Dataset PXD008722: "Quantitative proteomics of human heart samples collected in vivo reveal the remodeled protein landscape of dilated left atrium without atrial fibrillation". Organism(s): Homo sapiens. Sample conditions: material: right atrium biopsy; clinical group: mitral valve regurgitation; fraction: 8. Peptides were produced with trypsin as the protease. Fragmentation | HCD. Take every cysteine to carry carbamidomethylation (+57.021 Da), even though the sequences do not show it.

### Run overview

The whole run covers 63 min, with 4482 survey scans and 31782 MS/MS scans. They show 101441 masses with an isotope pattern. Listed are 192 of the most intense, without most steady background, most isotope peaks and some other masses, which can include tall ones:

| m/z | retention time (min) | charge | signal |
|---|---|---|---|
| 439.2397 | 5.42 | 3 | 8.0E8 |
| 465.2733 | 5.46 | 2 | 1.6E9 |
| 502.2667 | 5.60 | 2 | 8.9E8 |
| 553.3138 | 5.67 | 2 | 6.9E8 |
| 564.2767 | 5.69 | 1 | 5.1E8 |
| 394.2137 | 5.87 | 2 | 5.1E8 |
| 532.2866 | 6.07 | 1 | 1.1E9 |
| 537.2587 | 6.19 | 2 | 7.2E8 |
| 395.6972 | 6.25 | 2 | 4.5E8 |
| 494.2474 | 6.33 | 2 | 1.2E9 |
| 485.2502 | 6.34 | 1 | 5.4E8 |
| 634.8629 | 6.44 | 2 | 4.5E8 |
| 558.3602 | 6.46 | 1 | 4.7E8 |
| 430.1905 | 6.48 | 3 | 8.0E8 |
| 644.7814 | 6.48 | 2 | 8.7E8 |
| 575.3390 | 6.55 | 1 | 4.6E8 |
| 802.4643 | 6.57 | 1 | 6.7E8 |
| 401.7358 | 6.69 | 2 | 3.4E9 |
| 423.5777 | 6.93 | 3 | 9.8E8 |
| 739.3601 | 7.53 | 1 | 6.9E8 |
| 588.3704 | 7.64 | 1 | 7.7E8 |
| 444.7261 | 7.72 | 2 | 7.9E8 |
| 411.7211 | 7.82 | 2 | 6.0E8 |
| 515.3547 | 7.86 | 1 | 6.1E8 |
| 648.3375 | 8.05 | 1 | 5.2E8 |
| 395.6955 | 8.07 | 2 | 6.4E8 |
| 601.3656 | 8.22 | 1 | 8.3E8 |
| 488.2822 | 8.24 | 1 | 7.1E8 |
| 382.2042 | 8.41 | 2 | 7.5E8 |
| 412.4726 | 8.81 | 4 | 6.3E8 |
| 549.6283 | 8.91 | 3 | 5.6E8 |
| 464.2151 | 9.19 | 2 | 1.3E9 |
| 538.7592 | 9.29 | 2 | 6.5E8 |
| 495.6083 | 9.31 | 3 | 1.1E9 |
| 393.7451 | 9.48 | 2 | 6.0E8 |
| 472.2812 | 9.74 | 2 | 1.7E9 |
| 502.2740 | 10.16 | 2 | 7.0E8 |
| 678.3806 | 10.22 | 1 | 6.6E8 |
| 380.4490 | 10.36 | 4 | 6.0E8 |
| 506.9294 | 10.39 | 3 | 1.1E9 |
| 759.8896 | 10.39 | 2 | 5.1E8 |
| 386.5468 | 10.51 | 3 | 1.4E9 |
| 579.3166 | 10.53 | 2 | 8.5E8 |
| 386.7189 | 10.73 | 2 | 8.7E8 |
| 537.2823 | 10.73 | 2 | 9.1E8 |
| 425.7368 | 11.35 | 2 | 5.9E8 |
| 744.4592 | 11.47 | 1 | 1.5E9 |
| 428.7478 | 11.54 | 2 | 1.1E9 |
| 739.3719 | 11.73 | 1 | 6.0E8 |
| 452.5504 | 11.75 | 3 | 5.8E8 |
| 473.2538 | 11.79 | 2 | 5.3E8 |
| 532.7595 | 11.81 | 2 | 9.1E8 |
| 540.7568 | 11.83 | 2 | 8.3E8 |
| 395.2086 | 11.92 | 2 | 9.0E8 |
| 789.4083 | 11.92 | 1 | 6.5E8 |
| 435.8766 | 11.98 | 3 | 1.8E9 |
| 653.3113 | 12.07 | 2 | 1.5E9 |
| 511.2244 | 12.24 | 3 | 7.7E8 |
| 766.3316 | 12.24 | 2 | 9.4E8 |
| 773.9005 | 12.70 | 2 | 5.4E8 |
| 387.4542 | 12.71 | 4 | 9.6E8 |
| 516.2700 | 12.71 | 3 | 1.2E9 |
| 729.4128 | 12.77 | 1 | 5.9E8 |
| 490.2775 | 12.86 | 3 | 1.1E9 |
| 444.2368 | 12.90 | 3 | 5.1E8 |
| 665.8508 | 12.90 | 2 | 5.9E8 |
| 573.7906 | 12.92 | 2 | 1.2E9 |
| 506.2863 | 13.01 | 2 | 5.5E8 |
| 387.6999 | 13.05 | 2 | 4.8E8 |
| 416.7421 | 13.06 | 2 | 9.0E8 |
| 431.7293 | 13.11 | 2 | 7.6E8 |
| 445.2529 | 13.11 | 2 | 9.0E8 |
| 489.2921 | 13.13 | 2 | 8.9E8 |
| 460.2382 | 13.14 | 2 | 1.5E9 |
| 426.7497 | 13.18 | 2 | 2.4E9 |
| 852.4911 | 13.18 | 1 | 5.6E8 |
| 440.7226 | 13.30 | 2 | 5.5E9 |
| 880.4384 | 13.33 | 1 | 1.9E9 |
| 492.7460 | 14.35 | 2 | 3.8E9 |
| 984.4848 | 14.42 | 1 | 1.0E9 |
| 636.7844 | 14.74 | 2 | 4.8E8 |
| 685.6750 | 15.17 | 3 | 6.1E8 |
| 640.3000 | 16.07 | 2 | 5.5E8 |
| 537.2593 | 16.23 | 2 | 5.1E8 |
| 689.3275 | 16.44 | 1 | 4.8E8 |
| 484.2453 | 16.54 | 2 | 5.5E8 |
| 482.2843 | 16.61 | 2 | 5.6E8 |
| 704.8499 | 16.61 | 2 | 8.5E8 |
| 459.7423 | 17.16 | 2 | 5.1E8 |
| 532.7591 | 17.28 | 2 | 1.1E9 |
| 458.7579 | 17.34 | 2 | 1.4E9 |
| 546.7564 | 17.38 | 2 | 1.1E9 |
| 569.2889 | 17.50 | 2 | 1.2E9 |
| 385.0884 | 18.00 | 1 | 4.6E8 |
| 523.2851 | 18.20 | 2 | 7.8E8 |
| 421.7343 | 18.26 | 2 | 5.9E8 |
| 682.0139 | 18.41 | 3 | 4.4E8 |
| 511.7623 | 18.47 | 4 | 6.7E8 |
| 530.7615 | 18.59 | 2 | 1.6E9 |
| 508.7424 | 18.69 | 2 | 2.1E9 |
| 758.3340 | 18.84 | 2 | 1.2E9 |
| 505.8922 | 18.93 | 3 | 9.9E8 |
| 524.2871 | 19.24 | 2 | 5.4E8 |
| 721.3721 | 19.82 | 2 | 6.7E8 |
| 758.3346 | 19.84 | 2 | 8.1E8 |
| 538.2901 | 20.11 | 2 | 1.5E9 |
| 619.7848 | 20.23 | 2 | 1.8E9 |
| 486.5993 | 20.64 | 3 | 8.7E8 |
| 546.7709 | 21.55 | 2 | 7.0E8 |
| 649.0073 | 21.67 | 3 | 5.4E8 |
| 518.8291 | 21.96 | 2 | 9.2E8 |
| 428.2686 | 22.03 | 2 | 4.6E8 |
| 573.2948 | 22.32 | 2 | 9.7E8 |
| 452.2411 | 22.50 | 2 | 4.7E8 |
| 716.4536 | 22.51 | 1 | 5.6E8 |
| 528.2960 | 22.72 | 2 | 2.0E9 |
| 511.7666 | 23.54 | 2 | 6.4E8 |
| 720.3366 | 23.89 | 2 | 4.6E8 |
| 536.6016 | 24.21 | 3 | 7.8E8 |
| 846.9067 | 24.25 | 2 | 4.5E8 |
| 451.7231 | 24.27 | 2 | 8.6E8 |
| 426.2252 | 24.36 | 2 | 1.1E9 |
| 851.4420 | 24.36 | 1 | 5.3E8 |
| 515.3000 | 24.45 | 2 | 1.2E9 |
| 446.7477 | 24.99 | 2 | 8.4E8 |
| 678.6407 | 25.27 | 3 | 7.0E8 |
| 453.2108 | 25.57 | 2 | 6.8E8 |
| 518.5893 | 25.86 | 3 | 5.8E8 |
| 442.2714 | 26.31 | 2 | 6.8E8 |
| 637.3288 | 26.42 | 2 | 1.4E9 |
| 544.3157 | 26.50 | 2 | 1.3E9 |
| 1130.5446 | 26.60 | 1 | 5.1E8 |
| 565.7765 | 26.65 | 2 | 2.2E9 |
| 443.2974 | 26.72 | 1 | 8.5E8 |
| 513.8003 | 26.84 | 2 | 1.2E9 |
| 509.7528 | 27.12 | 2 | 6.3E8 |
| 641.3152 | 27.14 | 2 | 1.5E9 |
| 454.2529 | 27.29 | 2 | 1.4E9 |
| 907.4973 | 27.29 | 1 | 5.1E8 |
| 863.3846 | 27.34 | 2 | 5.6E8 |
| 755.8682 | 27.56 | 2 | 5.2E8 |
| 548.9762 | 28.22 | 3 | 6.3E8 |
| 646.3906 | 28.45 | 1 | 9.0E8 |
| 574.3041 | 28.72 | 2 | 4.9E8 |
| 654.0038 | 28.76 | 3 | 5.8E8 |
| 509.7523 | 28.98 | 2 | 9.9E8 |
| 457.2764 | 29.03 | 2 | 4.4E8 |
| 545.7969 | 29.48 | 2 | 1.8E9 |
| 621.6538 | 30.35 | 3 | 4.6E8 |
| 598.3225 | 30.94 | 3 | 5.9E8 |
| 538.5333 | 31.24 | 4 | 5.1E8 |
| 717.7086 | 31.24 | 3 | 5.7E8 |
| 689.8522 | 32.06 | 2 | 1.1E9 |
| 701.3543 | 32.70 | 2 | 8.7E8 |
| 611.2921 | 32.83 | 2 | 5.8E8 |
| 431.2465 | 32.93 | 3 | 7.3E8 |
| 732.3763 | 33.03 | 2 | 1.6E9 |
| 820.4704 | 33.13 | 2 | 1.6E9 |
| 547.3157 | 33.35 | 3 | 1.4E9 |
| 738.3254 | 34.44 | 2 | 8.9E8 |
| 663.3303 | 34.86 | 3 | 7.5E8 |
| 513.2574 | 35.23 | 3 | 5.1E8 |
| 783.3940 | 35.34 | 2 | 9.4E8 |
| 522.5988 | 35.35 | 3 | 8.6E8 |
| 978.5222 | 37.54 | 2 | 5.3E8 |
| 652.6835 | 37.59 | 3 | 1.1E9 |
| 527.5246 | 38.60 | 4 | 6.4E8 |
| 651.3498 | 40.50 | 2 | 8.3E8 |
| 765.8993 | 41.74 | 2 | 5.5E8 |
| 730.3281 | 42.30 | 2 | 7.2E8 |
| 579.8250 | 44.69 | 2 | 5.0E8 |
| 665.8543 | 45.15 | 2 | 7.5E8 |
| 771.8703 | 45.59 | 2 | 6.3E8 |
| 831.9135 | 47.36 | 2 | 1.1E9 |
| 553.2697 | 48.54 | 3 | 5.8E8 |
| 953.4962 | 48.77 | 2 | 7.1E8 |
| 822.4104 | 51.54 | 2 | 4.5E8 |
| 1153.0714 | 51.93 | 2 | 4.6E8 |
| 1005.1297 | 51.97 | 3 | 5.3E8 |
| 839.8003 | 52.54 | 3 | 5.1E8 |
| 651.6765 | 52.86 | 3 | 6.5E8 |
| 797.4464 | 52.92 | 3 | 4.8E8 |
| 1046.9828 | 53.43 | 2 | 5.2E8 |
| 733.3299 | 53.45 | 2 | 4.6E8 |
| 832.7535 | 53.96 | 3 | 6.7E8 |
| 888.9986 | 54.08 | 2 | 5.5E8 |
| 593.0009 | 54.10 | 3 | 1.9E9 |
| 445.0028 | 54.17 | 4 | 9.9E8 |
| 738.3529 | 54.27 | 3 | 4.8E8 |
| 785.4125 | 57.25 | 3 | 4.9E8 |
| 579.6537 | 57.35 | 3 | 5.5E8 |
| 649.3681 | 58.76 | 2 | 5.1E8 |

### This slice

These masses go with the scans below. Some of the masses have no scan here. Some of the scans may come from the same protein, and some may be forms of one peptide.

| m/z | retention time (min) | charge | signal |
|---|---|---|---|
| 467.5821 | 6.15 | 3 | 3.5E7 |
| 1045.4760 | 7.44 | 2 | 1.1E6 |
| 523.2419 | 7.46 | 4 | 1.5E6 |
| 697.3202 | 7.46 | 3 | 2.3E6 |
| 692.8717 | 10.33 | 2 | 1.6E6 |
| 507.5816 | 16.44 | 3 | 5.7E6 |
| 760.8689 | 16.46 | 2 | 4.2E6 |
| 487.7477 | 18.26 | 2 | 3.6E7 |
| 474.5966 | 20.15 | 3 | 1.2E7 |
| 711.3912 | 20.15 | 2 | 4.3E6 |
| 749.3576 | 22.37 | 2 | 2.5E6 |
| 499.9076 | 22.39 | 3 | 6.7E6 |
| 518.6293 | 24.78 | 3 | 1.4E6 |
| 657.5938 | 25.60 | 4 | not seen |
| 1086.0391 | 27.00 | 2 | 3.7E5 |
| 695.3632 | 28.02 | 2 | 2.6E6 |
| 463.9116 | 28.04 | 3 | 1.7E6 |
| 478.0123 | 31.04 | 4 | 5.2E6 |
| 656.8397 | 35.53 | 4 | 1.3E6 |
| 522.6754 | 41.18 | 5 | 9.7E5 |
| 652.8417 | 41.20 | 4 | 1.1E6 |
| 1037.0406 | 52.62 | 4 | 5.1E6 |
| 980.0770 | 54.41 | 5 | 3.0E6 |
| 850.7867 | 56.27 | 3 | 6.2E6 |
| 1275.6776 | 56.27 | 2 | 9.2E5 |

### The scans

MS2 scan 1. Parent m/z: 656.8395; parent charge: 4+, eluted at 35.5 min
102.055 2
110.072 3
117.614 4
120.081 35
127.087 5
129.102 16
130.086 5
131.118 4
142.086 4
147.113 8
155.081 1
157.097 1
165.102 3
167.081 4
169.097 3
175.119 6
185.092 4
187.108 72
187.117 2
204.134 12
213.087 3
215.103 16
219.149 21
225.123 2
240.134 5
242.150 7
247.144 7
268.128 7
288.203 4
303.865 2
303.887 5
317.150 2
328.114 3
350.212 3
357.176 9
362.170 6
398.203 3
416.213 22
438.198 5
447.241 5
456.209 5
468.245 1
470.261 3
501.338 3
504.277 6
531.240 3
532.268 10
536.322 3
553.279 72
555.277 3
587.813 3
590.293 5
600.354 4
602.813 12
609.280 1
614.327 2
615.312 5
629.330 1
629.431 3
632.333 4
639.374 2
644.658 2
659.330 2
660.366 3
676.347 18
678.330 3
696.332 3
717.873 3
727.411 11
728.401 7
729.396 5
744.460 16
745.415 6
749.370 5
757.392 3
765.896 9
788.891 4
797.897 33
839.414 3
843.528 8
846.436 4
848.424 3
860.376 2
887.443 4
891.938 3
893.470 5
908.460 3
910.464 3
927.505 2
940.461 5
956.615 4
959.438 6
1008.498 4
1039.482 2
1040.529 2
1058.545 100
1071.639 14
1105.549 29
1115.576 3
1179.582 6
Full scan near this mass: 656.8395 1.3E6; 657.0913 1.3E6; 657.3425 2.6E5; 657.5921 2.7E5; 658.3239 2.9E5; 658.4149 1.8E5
Peptide call: QKEVFLPSTPGLGM(+15.99)HVEVKDPDGK (0.99)
From: Transmembrane emp24 domain-containing protein 4 (TMED4, Q7Z7H5)
What each peak is: 102.06 = imm(E), 110.07 = imm(H), 120.08 = b2-18^2+, 127.09 = internal PG-28, 129.10 = y1-18, 130.09 = y1-17, 147.11 = y1, 155.08 = internal PG, 185.09 = b3-17^2+, 187.11 = y2-17, 204.13 = y2, 213.09 = internal DP, 219.15 = internal VF-28, 240.13 = b2-17, 247.14 = internal VF, 328.11 = internal DPD, 398.20 = y4-18, 416.21 = y4, 456.21 = internal KDPD, 468.25 = b4-17, 504.28 = internal KEVF, 531.24 = y5, 532.27 = y15^3+, 553.28 = y10-18^2+, 609.28 = internal PGLGM(+15.99)H, 614.33 = b5-18, 615.31 = b5-17, 632.33 = b5, 659.33 = y6, 727.41 = b6-18, 728.40 = b6-17, 745.42 = b6, 749.37 = y14^2+, 765.90 = y15-64^2+, 788.89 = y15-18^2+, 797.90 = y15^2+, 839.41 = y16-18^2+, 848.42 = y16^2+, 887.44 = y8, 891.94 = y17^2+, 908.46 = y18-64^2+, 940.46 = y18^2+, 1105.55 = y10-18

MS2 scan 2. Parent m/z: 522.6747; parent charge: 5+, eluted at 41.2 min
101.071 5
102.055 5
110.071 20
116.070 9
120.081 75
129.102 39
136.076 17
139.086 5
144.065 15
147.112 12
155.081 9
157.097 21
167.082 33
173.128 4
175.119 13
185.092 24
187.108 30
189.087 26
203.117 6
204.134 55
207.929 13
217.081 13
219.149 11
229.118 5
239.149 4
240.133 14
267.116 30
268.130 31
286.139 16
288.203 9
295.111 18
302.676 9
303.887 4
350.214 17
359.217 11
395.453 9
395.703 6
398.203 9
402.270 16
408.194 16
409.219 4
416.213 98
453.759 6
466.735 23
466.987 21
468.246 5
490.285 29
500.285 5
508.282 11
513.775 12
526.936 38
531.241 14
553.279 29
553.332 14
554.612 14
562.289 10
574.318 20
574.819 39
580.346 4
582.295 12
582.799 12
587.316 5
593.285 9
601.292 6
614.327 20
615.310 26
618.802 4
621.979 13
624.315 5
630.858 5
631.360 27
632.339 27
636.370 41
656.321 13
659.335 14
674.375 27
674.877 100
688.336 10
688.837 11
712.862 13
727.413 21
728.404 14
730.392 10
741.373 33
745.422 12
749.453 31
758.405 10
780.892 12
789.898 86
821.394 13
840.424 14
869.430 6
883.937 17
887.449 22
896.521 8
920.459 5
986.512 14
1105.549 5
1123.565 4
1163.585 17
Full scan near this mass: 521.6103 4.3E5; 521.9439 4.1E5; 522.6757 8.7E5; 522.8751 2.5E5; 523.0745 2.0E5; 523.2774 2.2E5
Peptide call: QKEVFLPSTPGLGMHVEVKDPDGK at M+1 (0.99)
From: Transmembrane emp24 domain-containing protein 4 (TMED4, Q7Z7H5)
What each peak is: 101.07 = a1, 102.06 = imm(E), 110.07 = imm(H), 120.08 = b2-18^2+, 129.10 = y1-18, 147.11 = y1, 155.08 = internal PG, 185.09 = b3-17^2+, 187.11 = y2-17, 189.09 = internal ST, 204.13 = y2, 229.12 = internal EV, 239.15 = b2-18, 240.13 = b2-17, 268.13 = internal PST-18, 286.14 = internal PST, 398.20 = y4-18, 416.21 = y4, 468.25 = b4-17, 526.94 = y15^3+, 531.24 = y5, 553.28 = y10-18^2+, 562.29 = y10^2+, 593.29 = internal PGLGMH, 614.33 = b5-18, 615.31 = b5-17, 618.80 = y11-18^2+, 621.98 = y18^3+, 632.34 = b5, 656.32 = y12^2+, 659.34 = y6, 712.86 = y13^2+, 727.41 = b6-18, 741.37 = y14^2+, 745.42 = b6, 758.41 = y7, 780.89 = y15-18^2+, 789.90 = y15^2+, 840.42 = y16^2+, 869.43 = y8-18, 883.94 = y17^2+, 887.45 = y8, 986.51 = y9, 1123.57 = y10

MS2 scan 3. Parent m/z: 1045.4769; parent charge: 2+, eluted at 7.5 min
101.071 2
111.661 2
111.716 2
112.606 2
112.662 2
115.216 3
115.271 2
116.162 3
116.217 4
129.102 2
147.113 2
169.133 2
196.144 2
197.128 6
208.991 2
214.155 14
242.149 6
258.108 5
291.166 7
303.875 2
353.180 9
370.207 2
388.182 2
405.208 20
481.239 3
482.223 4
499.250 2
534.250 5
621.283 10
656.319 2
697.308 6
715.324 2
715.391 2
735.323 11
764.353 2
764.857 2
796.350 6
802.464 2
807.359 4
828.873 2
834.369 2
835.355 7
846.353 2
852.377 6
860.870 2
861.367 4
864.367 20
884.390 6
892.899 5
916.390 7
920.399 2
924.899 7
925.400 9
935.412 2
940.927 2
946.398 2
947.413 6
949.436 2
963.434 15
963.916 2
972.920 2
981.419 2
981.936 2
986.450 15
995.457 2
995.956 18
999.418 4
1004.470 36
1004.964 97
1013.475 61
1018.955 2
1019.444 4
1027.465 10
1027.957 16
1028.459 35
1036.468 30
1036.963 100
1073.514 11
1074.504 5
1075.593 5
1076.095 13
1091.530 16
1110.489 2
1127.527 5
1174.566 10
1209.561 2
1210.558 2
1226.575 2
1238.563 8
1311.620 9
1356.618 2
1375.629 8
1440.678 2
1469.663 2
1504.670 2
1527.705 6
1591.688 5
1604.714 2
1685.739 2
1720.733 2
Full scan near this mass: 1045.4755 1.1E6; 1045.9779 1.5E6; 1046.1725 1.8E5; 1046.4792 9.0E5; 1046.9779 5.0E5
Peptide call: QIQESEHM(+15.99)KVENSENGSK (0.99)
From: Myosin light chain kinase, smooth muscle (MYLK, Q15746)
What each peak is: 101.07 = a1, 129.10 = y1-18, 147.11 = y1, 214.16 = a2, 242.15 = b2, 258.11 = internal QE, 291.17 = y3, 353.18 = b3-17, 370.21 = b3, 388.18 = y4-17, 405.21 = y4, 481.24 = b4-18, 482.22 = y9^2+, 499.25 = b4, 534.25 = y5, 621.28 = y6, 697.31 = b6-18, 715.32 = b6, 735.32 = y7, 764.35 = y14-64^2+, 764.86 = y14-64^2+ M+1, 796.35 = y14^2+, 828.87 = y15-64^2+, 834.37 = b7-18, 835.36 = b7-17, 846.35 = y8-18, 852.38 = b7, 860.87 = y15^2+, 864.37 = y8, 892.90 = y16-64^2+, 916.39 = y16-17^2+, 920.40 = b16-17^2+, 924.90 = y16^2+, 925.40 = y16^2+ M+1, 946.40 = y9-17, 963.43 = y9, 963.92 = b17-17^2+, 999.42 = b8, 1013.48 = precursor-64^2+, 1036.47 = precursor-18^2+, 1036.96 = precursor-17^2+, 1073.51 = y10-18, 1074.50 = y10-17, 1091.53 = y10, 1110.49 = b9-17, 1174.57 = y11-64, 1209.56 = b10-17, 1210.56 = b10-17 M+1, 1226.58 = b10, 1238.56 = y11, 1311.62 = y12-64, 1375.63 = y12, 1469.66 = b12, 1504.67 = y13, 1527.71 = y14-64, 1591.69 = y14, 1685.74 = b14, 1720.73 = y15

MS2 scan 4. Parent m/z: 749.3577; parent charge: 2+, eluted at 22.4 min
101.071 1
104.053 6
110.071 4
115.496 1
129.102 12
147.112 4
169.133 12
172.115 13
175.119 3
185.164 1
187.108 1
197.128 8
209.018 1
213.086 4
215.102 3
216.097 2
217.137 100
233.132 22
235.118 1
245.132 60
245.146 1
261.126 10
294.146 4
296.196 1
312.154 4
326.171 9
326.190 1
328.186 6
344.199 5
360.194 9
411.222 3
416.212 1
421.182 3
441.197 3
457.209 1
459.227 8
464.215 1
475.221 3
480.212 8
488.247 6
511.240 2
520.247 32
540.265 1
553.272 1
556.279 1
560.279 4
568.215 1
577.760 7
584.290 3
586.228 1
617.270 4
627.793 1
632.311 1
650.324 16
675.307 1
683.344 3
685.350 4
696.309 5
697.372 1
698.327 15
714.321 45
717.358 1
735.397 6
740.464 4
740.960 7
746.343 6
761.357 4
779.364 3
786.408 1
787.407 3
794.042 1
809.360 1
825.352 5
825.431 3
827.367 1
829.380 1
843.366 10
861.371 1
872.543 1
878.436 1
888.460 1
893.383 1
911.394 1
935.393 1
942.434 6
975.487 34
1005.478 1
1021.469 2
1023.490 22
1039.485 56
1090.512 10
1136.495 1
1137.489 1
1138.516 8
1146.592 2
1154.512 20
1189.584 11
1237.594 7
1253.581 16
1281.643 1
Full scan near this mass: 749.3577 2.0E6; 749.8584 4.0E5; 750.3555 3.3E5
Peptide call: MIVDPVEPHGEM(+15.99)K (0.99)
From: Transcription intermediary factor 1-beta (TRIM28, Q13263)
What each peak is: 104.05 = imm(M), 110.07 = imm(H), 129.10 = y1-18, 147.11 = y1, 169.13 = internal PV-28, 187.11 = internal VD-28, 197.13 = internal PV, 213.09 = internal DP, 215.10 = internal VD, 217.14 = a2, 235.12 = internal PH, 245.13 = b2, 294.15 = y2, 312.15 = internal VDP, 326.17 = internal PVE, 326.19 = b3-18, 328.19 = internal IVD, 344.20 = b3, 411.22 = internal VDPV, 416.21 = y4-64, 421.18 = internal EPHG, 441.20 = internal DPVE, 459.23 = b4, 480.21 = y4, 488.25 = y9-64^2+, 511.24 = y9-18^2+, 520.25 = y9^2+, 553.27 = y5-64, 556.28 = b5, 560.28 = internal PVEPH, 568.22 = internal PHGEM(+15.99), 577.76 = y10^2+, 617.27 = y5, 650.32 = y6-64, 696.31 = y6-18, 714.32 = y6, 717.36 = precursor-64^2+, 779.36 = y7-64, 825.35 = y7-18, 843.37 = y7, 878.44 = y8-64, 942.43 = y8, 975.49 = y9-64, 1021.47 = y9-18, 1039.49 = y9, 1090.51 = y10-64, 1136.50 = y10-18, 1137.49 = y10-17, 1154.51 = y10, 1189.58 = y11-64, 1253.58 = y11

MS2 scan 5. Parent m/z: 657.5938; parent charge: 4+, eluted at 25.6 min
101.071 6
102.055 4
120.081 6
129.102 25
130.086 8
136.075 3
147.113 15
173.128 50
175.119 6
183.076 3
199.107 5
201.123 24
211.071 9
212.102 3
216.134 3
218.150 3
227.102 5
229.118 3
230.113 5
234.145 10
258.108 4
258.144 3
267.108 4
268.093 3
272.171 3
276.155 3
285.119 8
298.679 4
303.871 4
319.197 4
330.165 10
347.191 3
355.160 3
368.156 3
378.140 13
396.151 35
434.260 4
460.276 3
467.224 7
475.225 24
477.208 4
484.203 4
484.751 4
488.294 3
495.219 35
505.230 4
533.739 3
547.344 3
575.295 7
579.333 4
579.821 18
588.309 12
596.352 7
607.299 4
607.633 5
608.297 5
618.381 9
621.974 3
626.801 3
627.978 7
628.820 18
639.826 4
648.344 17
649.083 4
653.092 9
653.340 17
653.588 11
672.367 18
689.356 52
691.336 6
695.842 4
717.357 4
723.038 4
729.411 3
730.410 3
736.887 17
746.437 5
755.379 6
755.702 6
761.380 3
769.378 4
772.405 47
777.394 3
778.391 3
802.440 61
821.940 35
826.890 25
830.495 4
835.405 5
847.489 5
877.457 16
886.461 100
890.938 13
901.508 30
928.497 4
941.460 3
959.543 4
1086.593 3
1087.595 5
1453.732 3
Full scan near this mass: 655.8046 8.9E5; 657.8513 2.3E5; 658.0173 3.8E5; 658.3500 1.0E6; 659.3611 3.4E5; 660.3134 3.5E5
Peptide call: RPGHSLEAEREQFDKTQAISISK (0.90)
From: Huntingtin-interacting protein 1-related protein (HIP1R, O75146)
What each peak is: 101.07 = imm(Q), 102.06 = imm(E), 120.08 = imm(F), 129.10 = y1-18, 130.09 = y1-17, 147.11 = y1, 216.13 = y2-18, 234.15 = y2, 434.26 = y4, 488.29 = y9^2+, 547.34 = y5, 618.38 = y6, 627.98 = b16^3+, 653.09 = precursor-18^4+, 653.34 = precursor-17^4+, 653.59 = precursor-17^4+ M+1, 695.84 = b12^2+, 729.41 = y7-17, 746.44 = y7, 769.38 = b13^2+, 777.39 = b7, 826.89 = b14^2+, 847.49 = y8, 890.94 = b15^2+, 941.46 = b16^2+

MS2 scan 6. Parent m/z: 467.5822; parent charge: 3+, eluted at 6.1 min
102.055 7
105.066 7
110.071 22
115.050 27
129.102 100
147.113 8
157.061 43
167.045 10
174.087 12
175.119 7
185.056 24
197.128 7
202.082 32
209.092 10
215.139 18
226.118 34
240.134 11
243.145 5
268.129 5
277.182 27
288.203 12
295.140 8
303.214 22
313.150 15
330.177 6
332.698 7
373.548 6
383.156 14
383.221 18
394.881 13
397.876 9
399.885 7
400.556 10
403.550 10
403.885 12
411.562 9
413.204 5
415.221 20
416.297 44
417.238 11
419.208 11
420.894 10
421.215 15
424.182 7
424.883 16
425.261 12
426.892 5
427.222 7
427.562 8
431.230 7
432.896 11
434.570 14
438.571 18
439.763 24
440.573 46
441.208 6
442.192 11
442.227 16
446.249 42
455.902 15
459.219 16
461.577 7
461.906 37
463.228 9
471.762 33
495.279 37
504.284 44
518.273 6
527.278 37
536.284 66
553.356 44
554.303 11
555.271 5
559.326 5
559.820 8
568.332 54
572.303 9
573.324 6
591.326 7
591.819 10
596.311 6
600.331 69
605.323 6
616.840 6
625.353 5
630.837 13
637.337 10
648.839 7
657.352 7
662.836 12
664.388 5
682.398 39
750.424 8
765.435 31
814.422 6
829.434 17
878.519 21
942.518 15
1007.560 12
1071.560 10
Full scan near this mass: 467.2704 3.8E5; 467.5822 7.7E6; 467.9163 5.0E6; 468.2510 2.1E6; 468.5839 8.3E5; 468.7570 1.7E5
Peptide call: SNKEIM(+15.99)EHIRK (0.99)
From: Small ribosomal subunit protein mS25 (MRPS25, P82663)
What each peak is: 102.06 = imm(E), 110.07 = imm(H), 129.10 = y1-18, 147.11 = y1, 174.09 = a2, 185.06 = b2-17, 202.08 = b2, 243.15 = internal NK, 277.18 = y4^2+, 303.21 = y2, 313.15 = b3-17, 330.18 = b3, 332.70 = y5-18^2+, 383.22 = y6-64^2+, 400.56 = y9^3+, 415.22 = y6^2+, 416.30 = y3, 438.57 = y10^3+, 439.76 = y7-64^2+, 441.21 = b4-18, 442.19 = b4-17, 446.25 = precursor-64^3+, 459.22 = b4, 461.58 = precursor-18^3+, 461.91 = precursor-17^3+, 471.76 = y7^2+, 504.28 = y8-64^2+, 527.28 = y8-18^2+, 536.28 = y8^2+, 553.36 = y4, 555.27 = b5-17, 568.33 = y9-64^2+, 572.30 = b5, 591.33 = y9-18^2+, 591.82 = y9-17^2+, 600.33 = y9^2+, 625.35 = y10-64^2+, 648.84 = y10-17^2+, 657.35 = y10^2+, 664.39 = y5-18, 682.40 = y5, 765.44 = y6-64, 829.43 = y6, 878.52 = y7-64, 942.52 = y7, 1007.56 = y8-64, 1071.56 = y8

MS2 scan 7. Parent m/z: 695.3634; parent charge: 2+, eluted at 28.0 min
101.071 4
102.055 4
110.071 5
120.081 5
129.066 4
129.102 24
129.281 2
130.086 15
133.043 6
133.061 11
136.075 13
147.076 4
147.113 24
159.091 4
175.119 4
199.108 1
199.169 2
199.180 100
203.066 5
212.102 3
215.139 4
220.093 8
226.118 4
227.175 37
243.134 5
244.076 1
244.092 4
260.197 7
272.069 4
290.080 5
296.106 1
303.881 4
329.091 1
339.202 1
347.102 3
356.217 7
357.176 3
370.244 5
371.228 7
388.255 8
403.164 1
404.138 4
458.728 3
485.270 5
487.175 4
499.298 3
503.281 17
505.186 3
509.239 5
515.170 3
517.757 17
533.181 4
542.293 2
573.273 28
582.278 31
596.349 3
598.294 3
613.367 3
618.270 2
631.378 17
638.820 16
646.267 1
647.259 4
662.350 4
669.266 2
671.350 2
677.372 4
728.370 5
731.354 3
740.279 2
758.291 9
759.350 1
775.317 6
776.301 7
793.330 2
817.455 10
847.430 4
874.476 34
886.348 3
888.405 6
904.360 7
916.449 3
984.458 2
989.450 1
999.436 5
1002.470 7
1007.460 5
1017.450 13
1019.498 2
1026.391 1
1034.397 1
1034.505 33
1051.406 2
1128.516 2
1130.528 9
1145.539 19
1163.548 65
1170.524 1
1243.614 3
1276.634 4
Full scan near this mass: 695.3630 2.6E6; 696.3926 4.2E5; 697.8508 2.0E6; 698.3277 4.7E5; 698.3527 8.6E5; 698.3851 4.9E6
Peptide call: LIECGWKDQLK (0.99)
From: Transcription and mRNA export factor ENY2 (ENY2, Q9NPA8)
What each peak is: 101.07 = imm(Q), 102.06 = imm(E), 129.10 = y1-18, 130.09 = y1-17, 133.04 = imm(C(cam)), 147.11 = y1, 159.09 = imm(W), 199.18 = a2, 215.14 = internal IE-28, 227.18 = b2, 243.13 = internal IE, 244.09 = internal DQ, 260.20 = y2, 272.07 = internal EC-18, 290.08 = internal EC, 329.09 = internal ECG-18, 347.10 = internal ECG, 356.22 = b3, 357.18 = internal DQL, 370.24 = y3-18, 371.23 = y3-17, 388.26 = y3, 403.16 = internal IEC, 404.14 = internal CGW, 485.27 = y4-18, 503.28 = y4, 509.24 = y8-17^2+, 517.76 = y8^2+, 533.18 = internal ECGW, 573.27 = b5, 582.28 = y9^2+, 613.37 = y5-18, 631.38 = y5, 638.82 = y10^2+, 731.35 = a6, 759.35 = b6, 817.46 = y6, 874.48 = y7, 984.46 = b8-18, 1002.47 = b8, 1034.51 = y8, 1130.53 = b9, 1145.54 = y9-18, 1163.55 = y9, 1243.61 = b10, 1276.63 = y10
Probable co-eluting peptide: LPQPPEGQCYSN/2 at m/z 695.31, with 133.06 = y1, 220.09 = y2, 339.20 = b3, 662.35 = b6, 847.43 = b8, 1007.46 = b9, 1051.41 = y9, 1170.52 = b10

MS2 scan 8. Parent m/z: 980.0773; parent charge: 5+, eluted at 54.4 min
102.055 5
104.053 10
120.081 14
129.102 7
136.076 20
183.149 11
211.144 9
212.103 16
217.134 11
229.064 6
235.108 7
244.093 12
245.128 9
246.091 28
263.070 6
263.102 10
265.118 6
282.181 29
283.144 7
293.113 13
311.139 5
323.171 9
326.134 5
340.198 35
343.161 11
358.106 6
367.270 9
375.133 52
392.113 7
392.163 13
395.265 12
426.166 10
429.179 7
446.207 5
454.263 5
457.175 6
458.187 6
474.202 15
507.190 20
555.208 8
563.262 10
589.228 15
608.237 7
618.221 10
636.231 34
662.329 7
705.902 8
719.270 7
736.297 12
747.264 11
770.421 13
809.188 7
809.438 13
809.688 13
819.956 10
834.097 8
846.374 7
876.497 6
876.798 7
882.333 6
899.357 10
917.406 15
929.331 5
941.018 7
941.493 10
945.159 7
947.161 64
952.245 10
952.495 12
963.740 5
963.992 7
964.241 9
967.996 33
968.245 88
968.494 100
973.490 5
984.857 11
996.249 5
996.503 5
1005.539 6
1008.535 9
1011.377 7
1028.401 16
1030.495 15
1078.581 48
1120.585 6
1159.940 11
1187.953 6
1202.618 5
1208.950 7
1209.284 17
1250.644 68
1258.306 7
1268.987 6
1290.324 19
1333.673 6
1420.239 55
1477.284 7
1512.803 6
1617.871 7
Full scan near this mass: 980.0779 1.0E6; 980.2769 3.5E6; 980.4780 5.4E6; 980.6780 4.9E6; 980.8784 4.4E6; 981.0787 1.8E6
Peptide call: MNEVDFYEPFM(+15.99)DEPIAIPNKPYTEEELVEFVKEHQRPTLR (0.99)
From: Calsequestrin-2 (CASQ2, O14958)
What each peak is: 102.06 = imm(E), 104.05 = imm(M), 120.08 = imm(F), 136.08 = imm(Y), 183.15 = internal PI-28, 211.14 = internal PI, 212.10 = internal PN, 217.13 = internal PF-28, 229.06 = b2-17, 235.11 = internal DF-28, 244.09 = internal NE, 245.13 = internal PF, 246.09 = b2, 263.07 = internal M(+15.99)D, 263.10 = internal DF, 265.12 = internal YT, 282.18 = internal PIA, 283.14 = internal FY-28, 293.11 = internal YE, 311.14 = internal FY, 340.20 = internal PNK, 343.16 = internal NEV, 358.11 = b3-17, 375.13 = b3, 392.11 = internal M(+15.99)DE, 392.16 = internal PFM(+15.99), 395.27 = internal PIAI, 426.17 = internal DFY, 446.21 = a4, 454.26 = y7^2+, 457.18 = b4-17, 458.19 = internal NEVD, 474.20 = b4, 507.19 = internal PFM(+15.99)D, 555.21 = internal DFYE, 589.23 = b5, 636.23 = internal PFM(+15.99)DE, 705.90 = y11^2+, 719.27 = b6-17, 736.30 = b6, 770.42 = y12^2+, 819.96 = y13^2+, 834.10 = y20^3+, 876.50 = y14^2+, 876.80 = y21^3+, 882.33 = b7-17, 899.36 = b7, 941.02 = y15^2+, 947.16 = y23^3+, 984.86 = y24^3+, 1005.54 = y16^2+, 1008.54 = y25^3+, 1011.38 = b8-17, 1028.40 = b8, 1078.58 = y27^3+, 1120.59 = y18^2+, 1159.94 = y29^3+, 1208.95 = y30^3+, 1209.28 = y30^3+ M+1, 1250.64 = y20^2+, 1290.32 = y32^3+, 1420.24 = y23^2+

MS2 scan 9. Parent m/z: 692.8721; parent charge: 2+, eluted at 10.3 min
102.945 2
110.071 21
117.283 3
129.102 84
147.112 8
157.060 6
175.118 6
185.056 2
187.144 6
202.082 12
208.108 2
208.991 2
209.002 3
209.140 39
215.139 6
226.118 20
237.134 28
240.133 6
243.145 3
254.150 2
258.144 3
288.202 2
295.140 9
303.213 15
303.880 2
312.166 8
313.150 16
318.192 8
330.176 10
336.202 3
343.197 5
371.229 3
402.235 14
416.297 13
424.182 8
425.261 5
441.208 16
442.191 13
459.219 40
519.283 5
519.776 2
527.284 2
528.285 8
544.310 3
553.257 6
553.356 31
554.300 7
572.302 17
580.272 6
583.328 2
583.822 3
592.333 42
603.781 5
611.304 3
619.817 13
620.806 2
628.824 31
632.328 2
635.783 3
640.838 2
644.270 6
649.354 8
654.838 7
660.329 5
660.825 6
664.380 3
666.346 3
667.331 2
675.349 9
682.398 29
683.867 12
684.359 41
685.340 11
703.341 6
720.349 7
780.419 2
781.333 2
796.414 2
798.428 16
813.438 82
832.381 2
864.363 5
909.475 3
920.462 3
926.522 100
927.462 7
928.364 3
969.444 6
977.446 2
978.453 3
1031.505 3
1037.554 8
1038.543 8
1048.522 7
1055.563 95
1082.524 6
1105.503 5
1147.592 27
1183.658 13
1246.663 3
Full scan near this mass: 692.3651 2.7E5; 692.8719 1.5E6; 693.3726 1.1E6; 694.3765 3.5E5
Compared with scan 6, this peptide measures about 16.00 Da lighter. The peaks in common include that scan's b3, b4, b5, y1, y2, y3, y4 and y5. Moved by the same mass, divided by the ion's charge: scan 6's y6 to 813.44, y7 to 926.52, y8 to 1055.56, y8^2+ to 528.29, y9^2+ to 592.33.
Peptide call: SNKEIMEHIRK (0.99)
From: Small ribosomal subunit protein mS25 (MRPS25, P82663)
What each peak is: 110.07 = imm(H), 129.10 = y1-18, 147.11 = y1, 185.06 = b2-17, 202.08 = b2, 240.13 = internal KE-18, 243.15 = internal NK, 258.14 = internal KE, 303.21 = y2, 312.17 = b3-18, 313.15 = b3-17, 330.18 = b3, 371.23 = internal KEI, 416.30 = y3, 441.21 = b4-18, 442.19 = b4-17, 459.22 = b4, 519.28 = y8-18^2+, 519.78 = y8-17^2+, 528.29 = y8^2+, 544.31 = a5, 553.36 = y4, 572.30 = b5, 583.33 = y9-18^2+, 583.82 = y9-17^2+, 592.33 = y9^2+, 611.30 = b10-17^2+, 619.82 = b10^2+, 640.84 = y10-17^2+, 649.35 = y10^2+, 675.35 = a6, 682.40 = y5, 683.87 = precursor-18^2+, 684.36 = precursor-17^2+, 703.34 = b6, 796.41 = y6-17, 813.44 = y6, 832.38 = b7, 926.52 = y7, 969.44 = b8, 1037.55 = y8-18, 1038.54 = y8-17, 1055.56 = y8, 1082.52 = b9, 1183.66 = y9

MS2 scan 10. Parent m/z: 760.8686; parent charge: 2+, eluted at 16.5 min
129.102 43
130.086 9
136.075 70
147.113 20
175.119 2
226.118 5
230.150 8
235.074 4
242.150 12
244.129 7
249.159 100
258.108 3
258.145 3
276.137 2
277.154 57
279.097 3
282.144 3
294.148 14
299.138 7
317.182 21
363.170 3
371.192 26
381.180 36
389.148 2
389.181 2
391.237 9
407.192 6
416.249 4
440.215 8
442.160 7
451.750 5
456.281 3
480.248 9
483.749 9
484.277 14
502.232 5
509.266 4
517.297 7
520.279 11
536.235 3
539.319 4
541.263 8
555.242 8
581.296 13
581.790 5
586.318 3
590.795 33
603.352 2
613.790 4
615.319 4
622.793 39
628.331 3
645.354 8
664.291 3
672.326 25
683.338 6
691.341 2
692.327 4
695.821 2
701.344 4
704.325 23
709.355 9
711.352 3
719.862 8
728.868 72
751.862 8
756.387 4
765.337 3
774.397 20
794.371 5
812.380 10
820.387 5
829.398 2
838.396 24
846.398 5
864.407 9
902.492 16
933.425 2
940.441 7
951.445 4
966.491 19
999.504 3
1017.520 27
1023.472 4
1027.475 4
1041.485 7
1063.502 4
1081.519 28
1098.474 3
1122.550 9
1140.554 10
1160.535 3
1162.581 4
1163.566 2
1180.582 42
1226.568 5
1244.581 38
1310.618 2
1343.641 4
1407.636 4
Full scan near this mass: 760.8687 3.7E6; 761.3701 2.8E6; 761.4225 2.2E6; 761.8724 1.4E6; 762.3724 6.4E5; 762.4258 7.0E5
Peptide call: LYYDKEQTVSM(+15.99)K (0.99)
From: Carbonic anhydrase 4 (CA4, P22748)
What each peak is: 129.10 = y1-18, 130.09 = y1-17, 136.08 = imm(Y), 147.11 = y1, 230.15 = y2-64, 235.07 = internal SM(+15.99), 244.13 = internal DK, 249.16 = a2, 258.11 = internal EQ, 258.15 = internal KE, 276.14 = y2-18, 277.15 = b2, 279.10 = internal YD, 294.15 = y2, 317.18 = y3-64, 363.17 = y3-18, 381.18 = y3, 407.19 = internal YDK, 416.25 = y4-64, 440.22 = b3, 442.16 = internal YYD, 451.75 = y8-64^2+, 480.25 = y4, 483.75 = y8^2+, 509.27 = y9-64^2+, 517.30 = y5-64, 536.24 = internal YDKE, 541.26 = y9^2+, 555.24 = b4, 581.30 = y5, 590.80 = y10-64^2+, 613.79 = y10-18^2+, 622.79 = y10^2+, 645.35 = y6-64, 672.33 = y11-64^2+, 683.34 = b5, 691.34 = y6-18, 692.33 = y6-17, 704.33 = y11^2+, 709.36 = y6, 728.87 = precursor-64^2+, 751.86 = precursor-18^2+, 774.40 = y7-64, 794.37 = b6-18, 812.38 = b6, 820.39 = y7-18, 838.40 = y7, 902.49 = y8-64, 940.44 = b7, 966.49 = y8, 1017.52 = y9-64, 1023.47 = b8-18, 1041.49 = b8, 1063.50 = y9-18, 1081.52 = y9, 1122.55 = b9-18, 1140.55 = b9, 1180.58 = y10-64, 1226.57 = y10-18, 1244.58 = y10, 1310.62 = b11-64, 1343.64 = y11-64, 1407.64 = y11

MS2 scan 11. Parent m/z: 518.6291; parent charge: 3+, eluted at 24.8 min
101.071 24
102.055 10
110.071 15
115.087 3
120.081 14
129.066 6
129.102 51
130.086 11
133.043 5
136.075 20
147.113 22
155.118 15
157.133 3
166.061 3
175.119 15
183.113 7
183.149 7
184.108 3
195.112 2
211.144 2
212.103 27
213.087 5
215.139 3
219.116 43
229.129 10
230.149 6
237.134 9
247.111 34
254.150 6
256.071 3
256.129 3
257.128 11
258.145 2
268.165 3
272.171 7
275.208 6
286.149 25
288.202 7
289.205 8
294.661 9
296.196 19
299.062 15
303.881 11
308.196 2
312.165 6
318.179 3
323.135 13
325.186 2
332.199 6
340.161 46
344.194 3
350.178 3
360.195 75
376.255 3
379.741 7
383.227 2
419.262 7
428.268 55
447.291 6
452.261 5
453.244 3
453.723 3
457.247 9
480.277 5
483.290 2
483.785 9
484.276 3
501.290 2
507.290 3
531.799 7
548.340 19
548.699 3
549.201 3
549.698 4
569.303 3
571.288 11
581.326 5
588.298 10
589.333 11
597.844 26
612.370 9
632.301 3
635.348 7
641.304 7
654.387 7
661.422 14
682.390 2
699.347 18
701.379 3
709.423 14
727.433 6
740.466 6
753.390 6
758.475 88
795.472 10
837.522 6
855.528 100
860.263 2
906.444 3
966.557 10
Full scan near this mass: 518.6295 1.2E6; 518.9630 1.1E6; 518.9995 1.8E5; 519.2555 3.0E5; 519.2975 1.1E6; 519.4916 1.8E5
Peptide call: M(+15.99)VIPNQPPLTATKK (0.99)
From: Lipoma-preferred partner (LPP, Q93052)
What each peak is: 101.07 = imm(Q), 129.10 = y1-18, 130.09 = y1-17, 147.11 = y1, 183.11 = b2-64, 183.15 = internal IP-28, 184.11 = internal PN-28, 195.11 = internal PP, 211.14 = internal IP, 212.10 = internal PN, 215.14 = internal LT, 219.12 = a2, 230.15 = internal TK, 247.11 = b2, 275.21 = y2, 296.20 = b3-64, 308.20 = internal PPL, 325.19 = internal IPN, 332.20 = a3, 340.16 = internal PNQ, 360.20 = b3, 376.26 = y3, 379.74 = y7^2+, 383.23 = internal PLTA, 419.26 = y8-18^2+, 428.27 = y8^2+, 447.29 = y4, 453.24 = internal IPNQ, 457.25 = b4, 483.29 = y9-18^2+, 483.79 = y9-17^2+, 484.28 = internal PLTAT, 507.29 = b5-64, 548.34 = y5, 571.29 = b5, 581.33 = internal PPLTAT, 589.33 = y11-17^2+, 597.84 = y11^2+, 612.37 = internal PLTATK, 635.35 = b6-64, 654.39 = y12^2+, 661.42 = y6, 699.35 = b6, 740.47 = y7-18, 758.48 = y7, 837.52 = y8-18, 855.53 = y8, 966.56 = y9-17

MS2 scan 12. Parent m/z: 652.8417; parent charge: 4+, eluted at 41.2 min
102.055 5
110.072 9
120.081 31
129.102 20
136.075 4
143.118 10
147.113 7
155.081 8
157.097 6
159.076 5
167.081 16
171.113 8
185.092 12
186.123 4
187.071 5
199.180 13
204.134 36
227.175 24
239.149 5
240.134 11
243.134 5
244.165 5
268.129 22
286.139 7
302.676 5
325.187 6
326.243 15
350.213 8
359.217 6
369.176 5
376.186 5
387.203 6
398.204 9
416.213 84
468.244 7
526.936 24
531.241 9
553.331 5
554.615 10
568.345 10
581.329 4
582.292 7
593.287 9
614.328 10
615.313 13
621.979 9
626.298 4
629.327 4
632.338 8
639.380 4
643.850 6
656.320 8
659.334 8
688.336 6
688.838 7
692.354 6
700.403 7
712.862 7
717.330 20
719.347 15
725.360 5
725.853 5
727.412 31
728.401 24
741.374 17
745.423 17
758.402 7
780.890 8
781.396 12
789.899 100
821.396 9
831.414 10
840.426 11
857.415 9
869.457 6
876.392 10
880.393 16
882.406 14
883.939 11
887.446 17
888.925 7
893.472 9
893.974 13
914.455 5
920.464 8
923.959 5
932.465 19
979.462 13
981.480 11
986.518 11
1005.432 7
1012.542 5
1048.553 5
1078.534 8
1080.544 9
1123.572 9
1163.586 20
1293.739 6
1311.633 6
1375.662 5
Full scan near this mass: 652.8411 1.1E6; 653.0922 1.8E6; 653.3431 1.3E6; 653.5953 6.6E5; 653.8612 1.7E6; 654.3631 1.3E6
Relative to scan 1, the neutral mass is about 15.99 Da lighter. Recurring here: scan 1's b5, b6, y1, y2, y4, y5, y6 and y8. Shifted by that mass, divided by the ion's charge: scan 1's y14^2+ to 741.37, y15^2+ to 789.90, y15^3+ to 526.94, y16^2+ to 840.43, y17^2+ to 883.94.
Peptide call: QKEVFLPSTPGLGMHVEVKDPDGK (0.99)
From: Transmembrane emp24 domain-containing protein 4 (TMED4, Q7Z7H5)
What each peak is: 102.06 = imm(E), 110.07 = imm(H), 120.08 = b2-18^2+, 129.10 = y1-18, 143.12 = internal GL-28, 147.11 = y1, 155.08 = internal PG, 171.11 = internal GL, 185.09 = b3-17^2+, 186.12 = y2-18, 204.13 = y2, 239.15 = b2-18, 240.13 = b2-17, 268.13 = internal PST-18, 286.14 = internal PST, 325.19 = internal PGLG, 369.18 = b3-17, 376.19 = internal EVF, 398.20 = y4-18, 416.21 = y4, 468.24 = b4-17, 526.94 = y15^3+, 531.24 = y5, 593.29 = internal PGLGMH, 614.33 = b5-18, 615.31 = b5-17, 621.98 = y18^3+, 632.34 = b5, 656.32 = y12^2+, 659.33 = y6, 712.86 = y13^2+, 727.41 = b6-18, 728.40 = b6-17, 741.37 = y14^2+, 745.42 = b6, 758.40 = y7, 780.89 = y15-18^2+, 781.40 = y15-18^2+ M+1, 789.90 = y15^2+, 831.41 = y16-18^2+, 840.43 = y16^2+, 883.94 = y17^2+, 887.45 = y8, 923.96 = y18-17^2+, 932.47 = y18^2+, 986.52 = y9, 1012.54 = b9-18, 1123.57 = y10, 1311.63 = y12

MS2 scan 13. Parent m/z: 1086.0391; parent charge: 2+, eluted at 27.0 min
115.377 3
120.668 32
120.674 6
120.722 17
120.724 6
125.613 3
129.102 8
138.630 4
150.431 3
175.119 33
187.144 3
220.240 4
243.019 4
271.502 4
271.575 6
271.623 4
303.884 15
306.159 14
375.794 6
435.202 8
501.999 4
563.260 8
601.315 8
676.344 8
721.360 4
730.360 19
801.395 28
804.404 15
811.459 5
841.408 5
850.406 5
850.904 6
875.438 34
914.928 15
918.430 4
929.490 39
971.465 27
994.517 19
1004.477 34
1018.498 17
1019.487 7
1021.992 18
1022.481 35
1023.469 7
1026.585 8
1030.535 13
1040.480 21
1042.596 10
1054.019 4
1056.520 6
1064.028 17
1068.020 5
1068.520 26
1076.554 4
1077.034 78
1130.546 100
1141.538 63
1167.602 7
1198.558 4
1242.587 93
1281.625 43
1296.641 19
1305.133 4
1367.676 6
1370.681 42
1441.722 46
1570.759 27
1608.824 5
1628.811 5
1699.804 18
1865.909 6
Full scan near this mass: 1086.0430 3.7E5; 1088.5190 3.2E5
Peptide call: KTLEEEAKTHEAQIQEMR (0.99)
From: Myosin-9 (MYH9, P35579)
What each peak is: 175.12 = y1, 306.16 = y2, 435.20 = y3, 563.26 = y4, 601.32 = b5, 676.34 = y5, 721.36 = y12^2+, 730.36 = b6, 801.40 = b7, 804.40 = y6, 841.41 = y14-18^2+, 850.41 = y14^2+, 850.90 = y14^2+ M+1, 875.44 = y7, 914.93 = y15^2+, 929.49 = b8, 971.47 = y16^2+, 1004.48 = y8, 1021.99 = y17^2+, 1030.54 = b9, 1077.03 = precursor-18^2+, 1141.54 = y9, 1167.60 = b10, 1242.59 = y10, 1296.64 = b11, 1367.68 = b12, 1370.68 = y11, 1441.72 = y12, 1570.76 = y13, 1608.82 = b14, 1699.80 = y14, 1865.91 = b16

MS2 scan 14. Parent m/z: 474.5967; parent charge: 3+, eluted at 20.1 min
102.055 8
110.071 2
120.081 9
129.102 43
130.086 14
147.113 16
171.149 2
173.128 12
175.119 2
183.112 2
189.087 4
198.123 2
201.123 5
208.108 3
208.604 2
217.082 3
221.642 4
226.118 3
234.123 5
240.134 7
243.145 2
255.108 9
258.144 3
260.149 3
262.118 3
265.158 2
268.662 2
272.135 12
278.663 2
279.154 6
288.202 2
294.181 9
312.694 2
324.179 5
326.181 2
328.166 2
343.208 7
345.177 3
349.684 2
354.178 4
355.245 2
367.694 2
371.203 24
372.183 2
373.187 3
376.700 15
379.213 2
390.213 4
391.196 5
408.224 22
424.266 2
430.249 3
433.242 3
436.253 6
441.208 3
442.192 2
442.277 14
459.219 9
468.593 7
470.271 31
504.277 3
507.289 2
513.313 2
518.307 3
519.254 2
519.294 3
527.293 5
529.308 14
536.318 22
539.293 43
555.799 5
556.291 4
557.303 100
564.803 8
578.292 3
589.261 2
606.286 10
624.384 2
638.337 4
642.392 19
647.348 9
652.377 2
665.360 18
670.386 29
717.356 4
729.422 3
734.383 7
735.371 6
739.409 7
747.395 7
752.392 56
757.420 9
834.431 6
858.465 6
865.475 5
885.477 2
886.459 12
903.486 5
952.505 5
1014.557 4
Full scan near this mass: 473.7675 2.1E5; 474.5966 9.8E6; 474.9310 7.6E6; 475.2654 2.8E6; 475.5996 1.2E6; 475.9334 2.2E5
Peptide call: DRVVSLSEKNFK (0.99)
From: Calsequestrin-2 (CASQ2, O14958)
What each peak is: 102.06 = imm(E), 120.08 = imm(F), 129.10 = y1-18, 130.09 = y1-17, 147.11 = y1, 173.13 = internal SL-28, 183.11 = internal SL-18, 189.09 = internal SE-28, 201.12 = internal SL, 217.08 = internal SE, 234.12 = internal NF-28, 240.13 = internal EK-18, 243.15 = internal KN, 255.11 = b2-17, 258.14 = internal EK, 260.15 = y4-17^2+, 262.12 = internal NF, 268.66 = y4^2+, 272.14 = b2, 279.15 = b5^2+, 294.18 = y2, 324.18 = y5-18^2+, 343.21 = a3, 345.18 = internal SEK, 354.18 = b3-17, 355.25 = internal RVV, 367.69 = y6-18^2+, 371.20 = b3, 376.70 = y6^2+, 379.21 = b7^2+, 390.21 = y3-18, 391.20 = y3-17, 408.22 = y3, 433.24 = y7^2+, 436.25 = y11^3+, 442.28 = a4, 459.22 = internal SEKN, 468.59 = precursor-18^3+, 470.27 = b4, 518.31 = y4-18, 519.25 = internal EKNF, 519.29 = y4-17, 529.31 = a5, 536.32 = y4, 539.29 = b5-18, 555.80 = b10-18^2+, 556.29 = b10-17^2+, 557.30 = b5, 564.80 = b10^2+, 638.34 = b11^2+, 642.39 = a6, 647.35 = y5-18, 652.38 = b6-18, 665.36 = y5, 670.39 = b6, 729.42 = a7, 734.38 = y6-18, 735.37 = y6-17, 739.41 = b7-18, 752.39 = y6, 757.42 = b7, 858.47 = a8, 865.48 = y7, 886.46 = b8, 952.51 = y8, 1014.56 = b9

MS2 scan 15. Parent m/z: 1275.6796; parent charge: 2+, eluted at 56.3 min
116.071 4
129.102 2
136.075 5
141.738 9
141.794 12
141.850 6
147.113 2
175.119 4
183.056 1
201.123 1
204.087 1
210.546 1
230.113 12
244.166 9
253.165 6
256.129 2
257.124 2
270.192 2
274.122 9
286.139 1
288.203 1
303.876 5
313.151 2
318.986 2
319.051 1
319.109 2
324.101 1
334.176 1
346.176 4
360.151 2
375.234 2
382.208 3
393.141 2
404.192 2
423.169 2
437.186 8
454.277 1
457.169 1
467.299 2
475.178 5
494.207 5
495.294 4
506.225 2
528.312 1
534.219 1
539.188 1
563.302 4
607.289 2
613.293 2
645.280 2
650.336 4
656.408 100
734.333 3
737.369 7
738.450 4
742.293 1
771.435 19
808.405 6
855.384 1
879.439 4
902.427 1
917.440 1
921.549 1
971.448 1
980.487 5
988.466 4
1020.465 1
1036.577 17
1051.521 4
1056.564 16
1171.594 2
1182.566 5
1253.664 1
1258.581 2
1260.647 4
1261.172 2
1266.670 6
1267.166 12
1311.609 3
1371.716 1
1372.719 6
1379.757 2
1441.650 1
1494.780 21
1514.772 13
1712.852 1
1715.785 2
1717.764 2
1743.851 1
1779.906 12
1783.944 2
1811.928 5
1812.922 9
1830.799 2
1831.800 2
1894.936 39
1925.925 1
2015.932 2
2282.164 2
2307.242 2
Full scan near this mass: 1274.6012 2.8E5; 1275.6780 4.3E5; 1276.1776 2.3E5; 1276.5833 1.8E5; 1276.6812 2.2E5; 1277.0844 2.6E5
Peptide call: LRPSPGSLLDTIEDLGDDPALSLR (0.90)
From: Receptor expression-enhancing protein 2 (REEP2, Q9BRK0)
What each peak is: 175.12 = y1, 201.12 = internal SL, 253.17 = b2-17, 270.19 = b2, 286.14 = internal DLG, 288.20 = y2, 375.23 = y3, 454.28 = b4, 656.41 = y6, 771.44 = y7, 921.55 = b9, 1036.58 = b10, 1056.56 = y10, 1171.59 = y11, 1266.67 = precursor-18^2+, 1267.17 = precursor-17^2+, 1379.76 = b13, 1494.78 = b14, 1514.77 = y14, 1779.91 = b17, 1894.94 = b18
Probable co-eluting peptide: LCYVALDFEQEMATAASSSSLEK/2 at m/z 1275.59, with 147.11 = y1, 274.12 = b2, 437.19 = b3, 563.30 = y5, 607.29 = b5, 650.34 = y6, 737.37 = y7, 808.41 = y8, 879.44 = y9, 980.49 = y10, 1051.52 = y11, 1182.57 = y12, 1311.61 = y13, 1715.79 = y16, 1830.80 = y17

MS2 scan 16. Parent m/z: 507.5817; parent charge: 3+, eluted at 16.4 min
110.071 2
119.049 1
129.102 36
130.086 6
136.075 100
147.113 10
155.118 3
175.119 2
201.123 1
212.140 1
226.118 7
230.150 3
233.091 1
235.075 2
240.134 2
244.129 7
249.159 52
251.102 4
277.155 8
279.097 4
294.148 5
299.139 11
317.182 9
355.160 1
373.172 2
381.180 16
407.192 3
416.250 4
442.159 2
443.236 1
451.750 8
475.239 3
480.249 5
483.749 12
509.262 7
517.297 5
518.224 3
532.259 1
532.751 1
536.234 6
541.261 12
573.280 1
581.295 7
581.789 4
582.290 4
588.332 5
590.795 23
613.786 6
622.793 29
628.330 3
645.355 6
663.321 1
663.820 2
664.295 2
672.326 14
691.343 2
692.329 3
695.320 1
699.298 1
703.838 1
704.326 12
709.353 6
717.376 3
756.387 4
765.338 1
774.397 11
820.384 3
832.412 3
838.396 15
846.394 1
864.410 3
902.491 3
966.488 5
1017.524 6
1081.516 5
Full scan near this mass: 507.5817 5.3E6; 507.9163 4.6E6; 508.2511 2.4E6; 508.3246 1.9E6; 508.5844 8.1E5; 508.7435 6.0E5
The same neutral mass as scan 10, at another charge and at about the same time. The peaks in common include that scan's y6, y7, y8, y8^2+, y9, y9^2+, y10^2+ and y11^2+.
Peptide call: LYYDKEQTVSM(+15.99)K (0.99)
From: Carbonic anhydrase 4 (CA4, P22748)
What each peak is: 129.10 = y1-18, 130.09 = y1-17, 136.08 = imm(Y), 147.11 = y1, 201.12 = internal TV, 230.15 = y2-64, 235.08 = internal SM(+15.99), 244.13 = internal DK, 249.16 = a2, 251.10 = internal YD-28, 277.16 = b2, 279.10 = internal YD, 294.15 = y2, 317.18 = y3-64, 355.16 = internal DKE-18, 373.17 = internal DKE, 381.18 = y3, 407.19 = internal YDK, 416.25 = y4-64, 442.16 = internal YYD, 451.75 = y8-64^2+, 475.24 = y8-17^2+, 480.25 = y4, 483.75 = y8^2+, 509.26 = y9-64^2+, 517.30 = y5-64, 532.26 = y9-18^2+, 532.75 = y9-17^2+, 536.23 = internal YDKE, 541.26 = y9^2+, 581.30 = y5, 590.80 = y10-64^2+, 613.79 = y10-18^2+, 622.79 = y10^2+, 645.36 = y6-64, 672.33 = y11-64^2+, 691.34 = y6-18, 692.33 = y6-17, 695.32 = y11-18^2+, 704.33 = y11^2+, 709.35 = y6, 774.40 = y7-64, 820.38 = y7-18, 838.40 = y7, 902.49 = y8-64, 966.49 = y8, 1017.52 = y9-64, 1081.52 = y9

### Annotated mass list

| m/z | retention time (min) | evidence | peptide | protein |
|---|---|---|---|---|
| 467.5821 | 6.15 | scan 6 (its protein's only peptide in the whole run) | SNKEIM(+15.99)EHIRK | MRPS25 (rests on one peptide) |
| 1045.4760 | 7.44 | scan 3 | QIQESEHM(+15.99)KVENSENGSK | MYLK |
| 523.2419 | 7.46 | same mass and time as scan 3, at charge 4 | QIQESEHM(+15.99)KVENSENGSK | MYLK |
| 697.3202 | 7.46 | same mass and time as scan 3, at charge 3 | QIQESEHM(+15.99)KVENSENGSK | MYLK |
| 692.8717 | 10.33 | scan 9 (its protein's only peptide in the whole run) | SNKEIMEHIRK | MRPS25 (rests on one peptide) |
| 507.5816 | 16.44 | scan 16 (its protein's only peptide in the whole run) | LYYDKEQTVSM(+15.99)K | CA4 (rests on one peptide) |
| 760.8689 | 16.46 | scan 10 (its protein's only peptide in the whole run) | LYYDKEQTVSM(+15.99)K | CA4 (rests on one peptide) |
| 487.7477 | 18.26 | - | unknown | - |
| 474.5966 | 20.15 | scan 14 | DRVVSLSEKNFK | CASQ2 |
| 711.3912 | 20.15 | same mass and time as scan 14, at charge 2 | DRVVSLSEKNFK | CASQ2 |
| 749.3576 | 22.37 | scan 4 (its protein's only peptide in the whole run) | MIVDPVEPHGEM(+15.99)K | TRIM28 (rests on one peptide) |
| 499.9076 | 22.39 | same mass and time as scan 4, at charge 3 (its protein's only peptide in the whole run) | MIVDPVEPHGEM(+15.99)K | TRIM28 (rests on one peptide) |
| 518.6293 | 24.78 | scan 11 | M(+15.99)VIPNQPPLTATKK | LPP |
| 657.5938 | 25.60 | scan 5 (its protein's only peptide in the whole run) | RPGHSLEAEREQFDKTQAISISK | HIP1R (rests on one peptide) |
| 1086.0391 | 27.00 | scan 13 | KTLEEEAKTHEAQIQEMR | MYH9 |
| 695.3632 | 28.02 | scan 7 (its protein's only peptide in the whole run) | LIECGWKDQLK | ENY2 (rests on one peptide) |
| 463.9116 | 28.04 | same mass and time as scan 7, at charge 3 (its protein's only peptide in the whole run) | LIECGWKDQLK | ENY2 (rests on one peptide) |
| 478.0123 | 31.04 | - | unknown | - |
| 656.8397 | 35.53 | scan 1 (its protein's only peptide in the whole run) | QKEVFLPSTPGLGM(+15.99)HVEVKDPDGK | TMED4 (rests on one peptide) |
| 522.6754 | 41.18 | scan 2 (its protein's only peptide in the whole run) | QKEVFLPSTPGLGMHVEVKDPDGK at M+1 | TMED4 (rests on one peptide) |
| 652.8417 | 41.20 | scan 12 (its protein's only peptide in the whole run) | QKEVFLPSTPGLGMHVEVKDPDGK | TMED4 (rests on one peptide) |
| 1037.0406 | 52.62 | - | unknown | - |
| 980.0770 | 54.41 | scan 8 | MNEVDFYEPFM(+15.99)DEPIAIPNKPYTEEELVEFVKEHQRPTLR | CASQ2 |
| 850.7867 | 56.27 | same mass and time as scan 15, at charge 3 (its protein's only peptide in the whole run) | LRPSPGSLLDTIEDLGDDPALSLR | REEP2 (rests on one peptide) |
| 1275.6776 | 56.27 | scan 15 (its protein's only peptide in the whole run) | LRPSPGSLLDTIEDLGDDPALSLR | REEP2 (rests on one peptide) |

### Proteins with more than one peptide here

- Scans 8 and 14: 2 peptides of Calsequestrin-2 (CASQ2, O14958). These scans cover residues 32-43 and 211-250 of its 399 residues.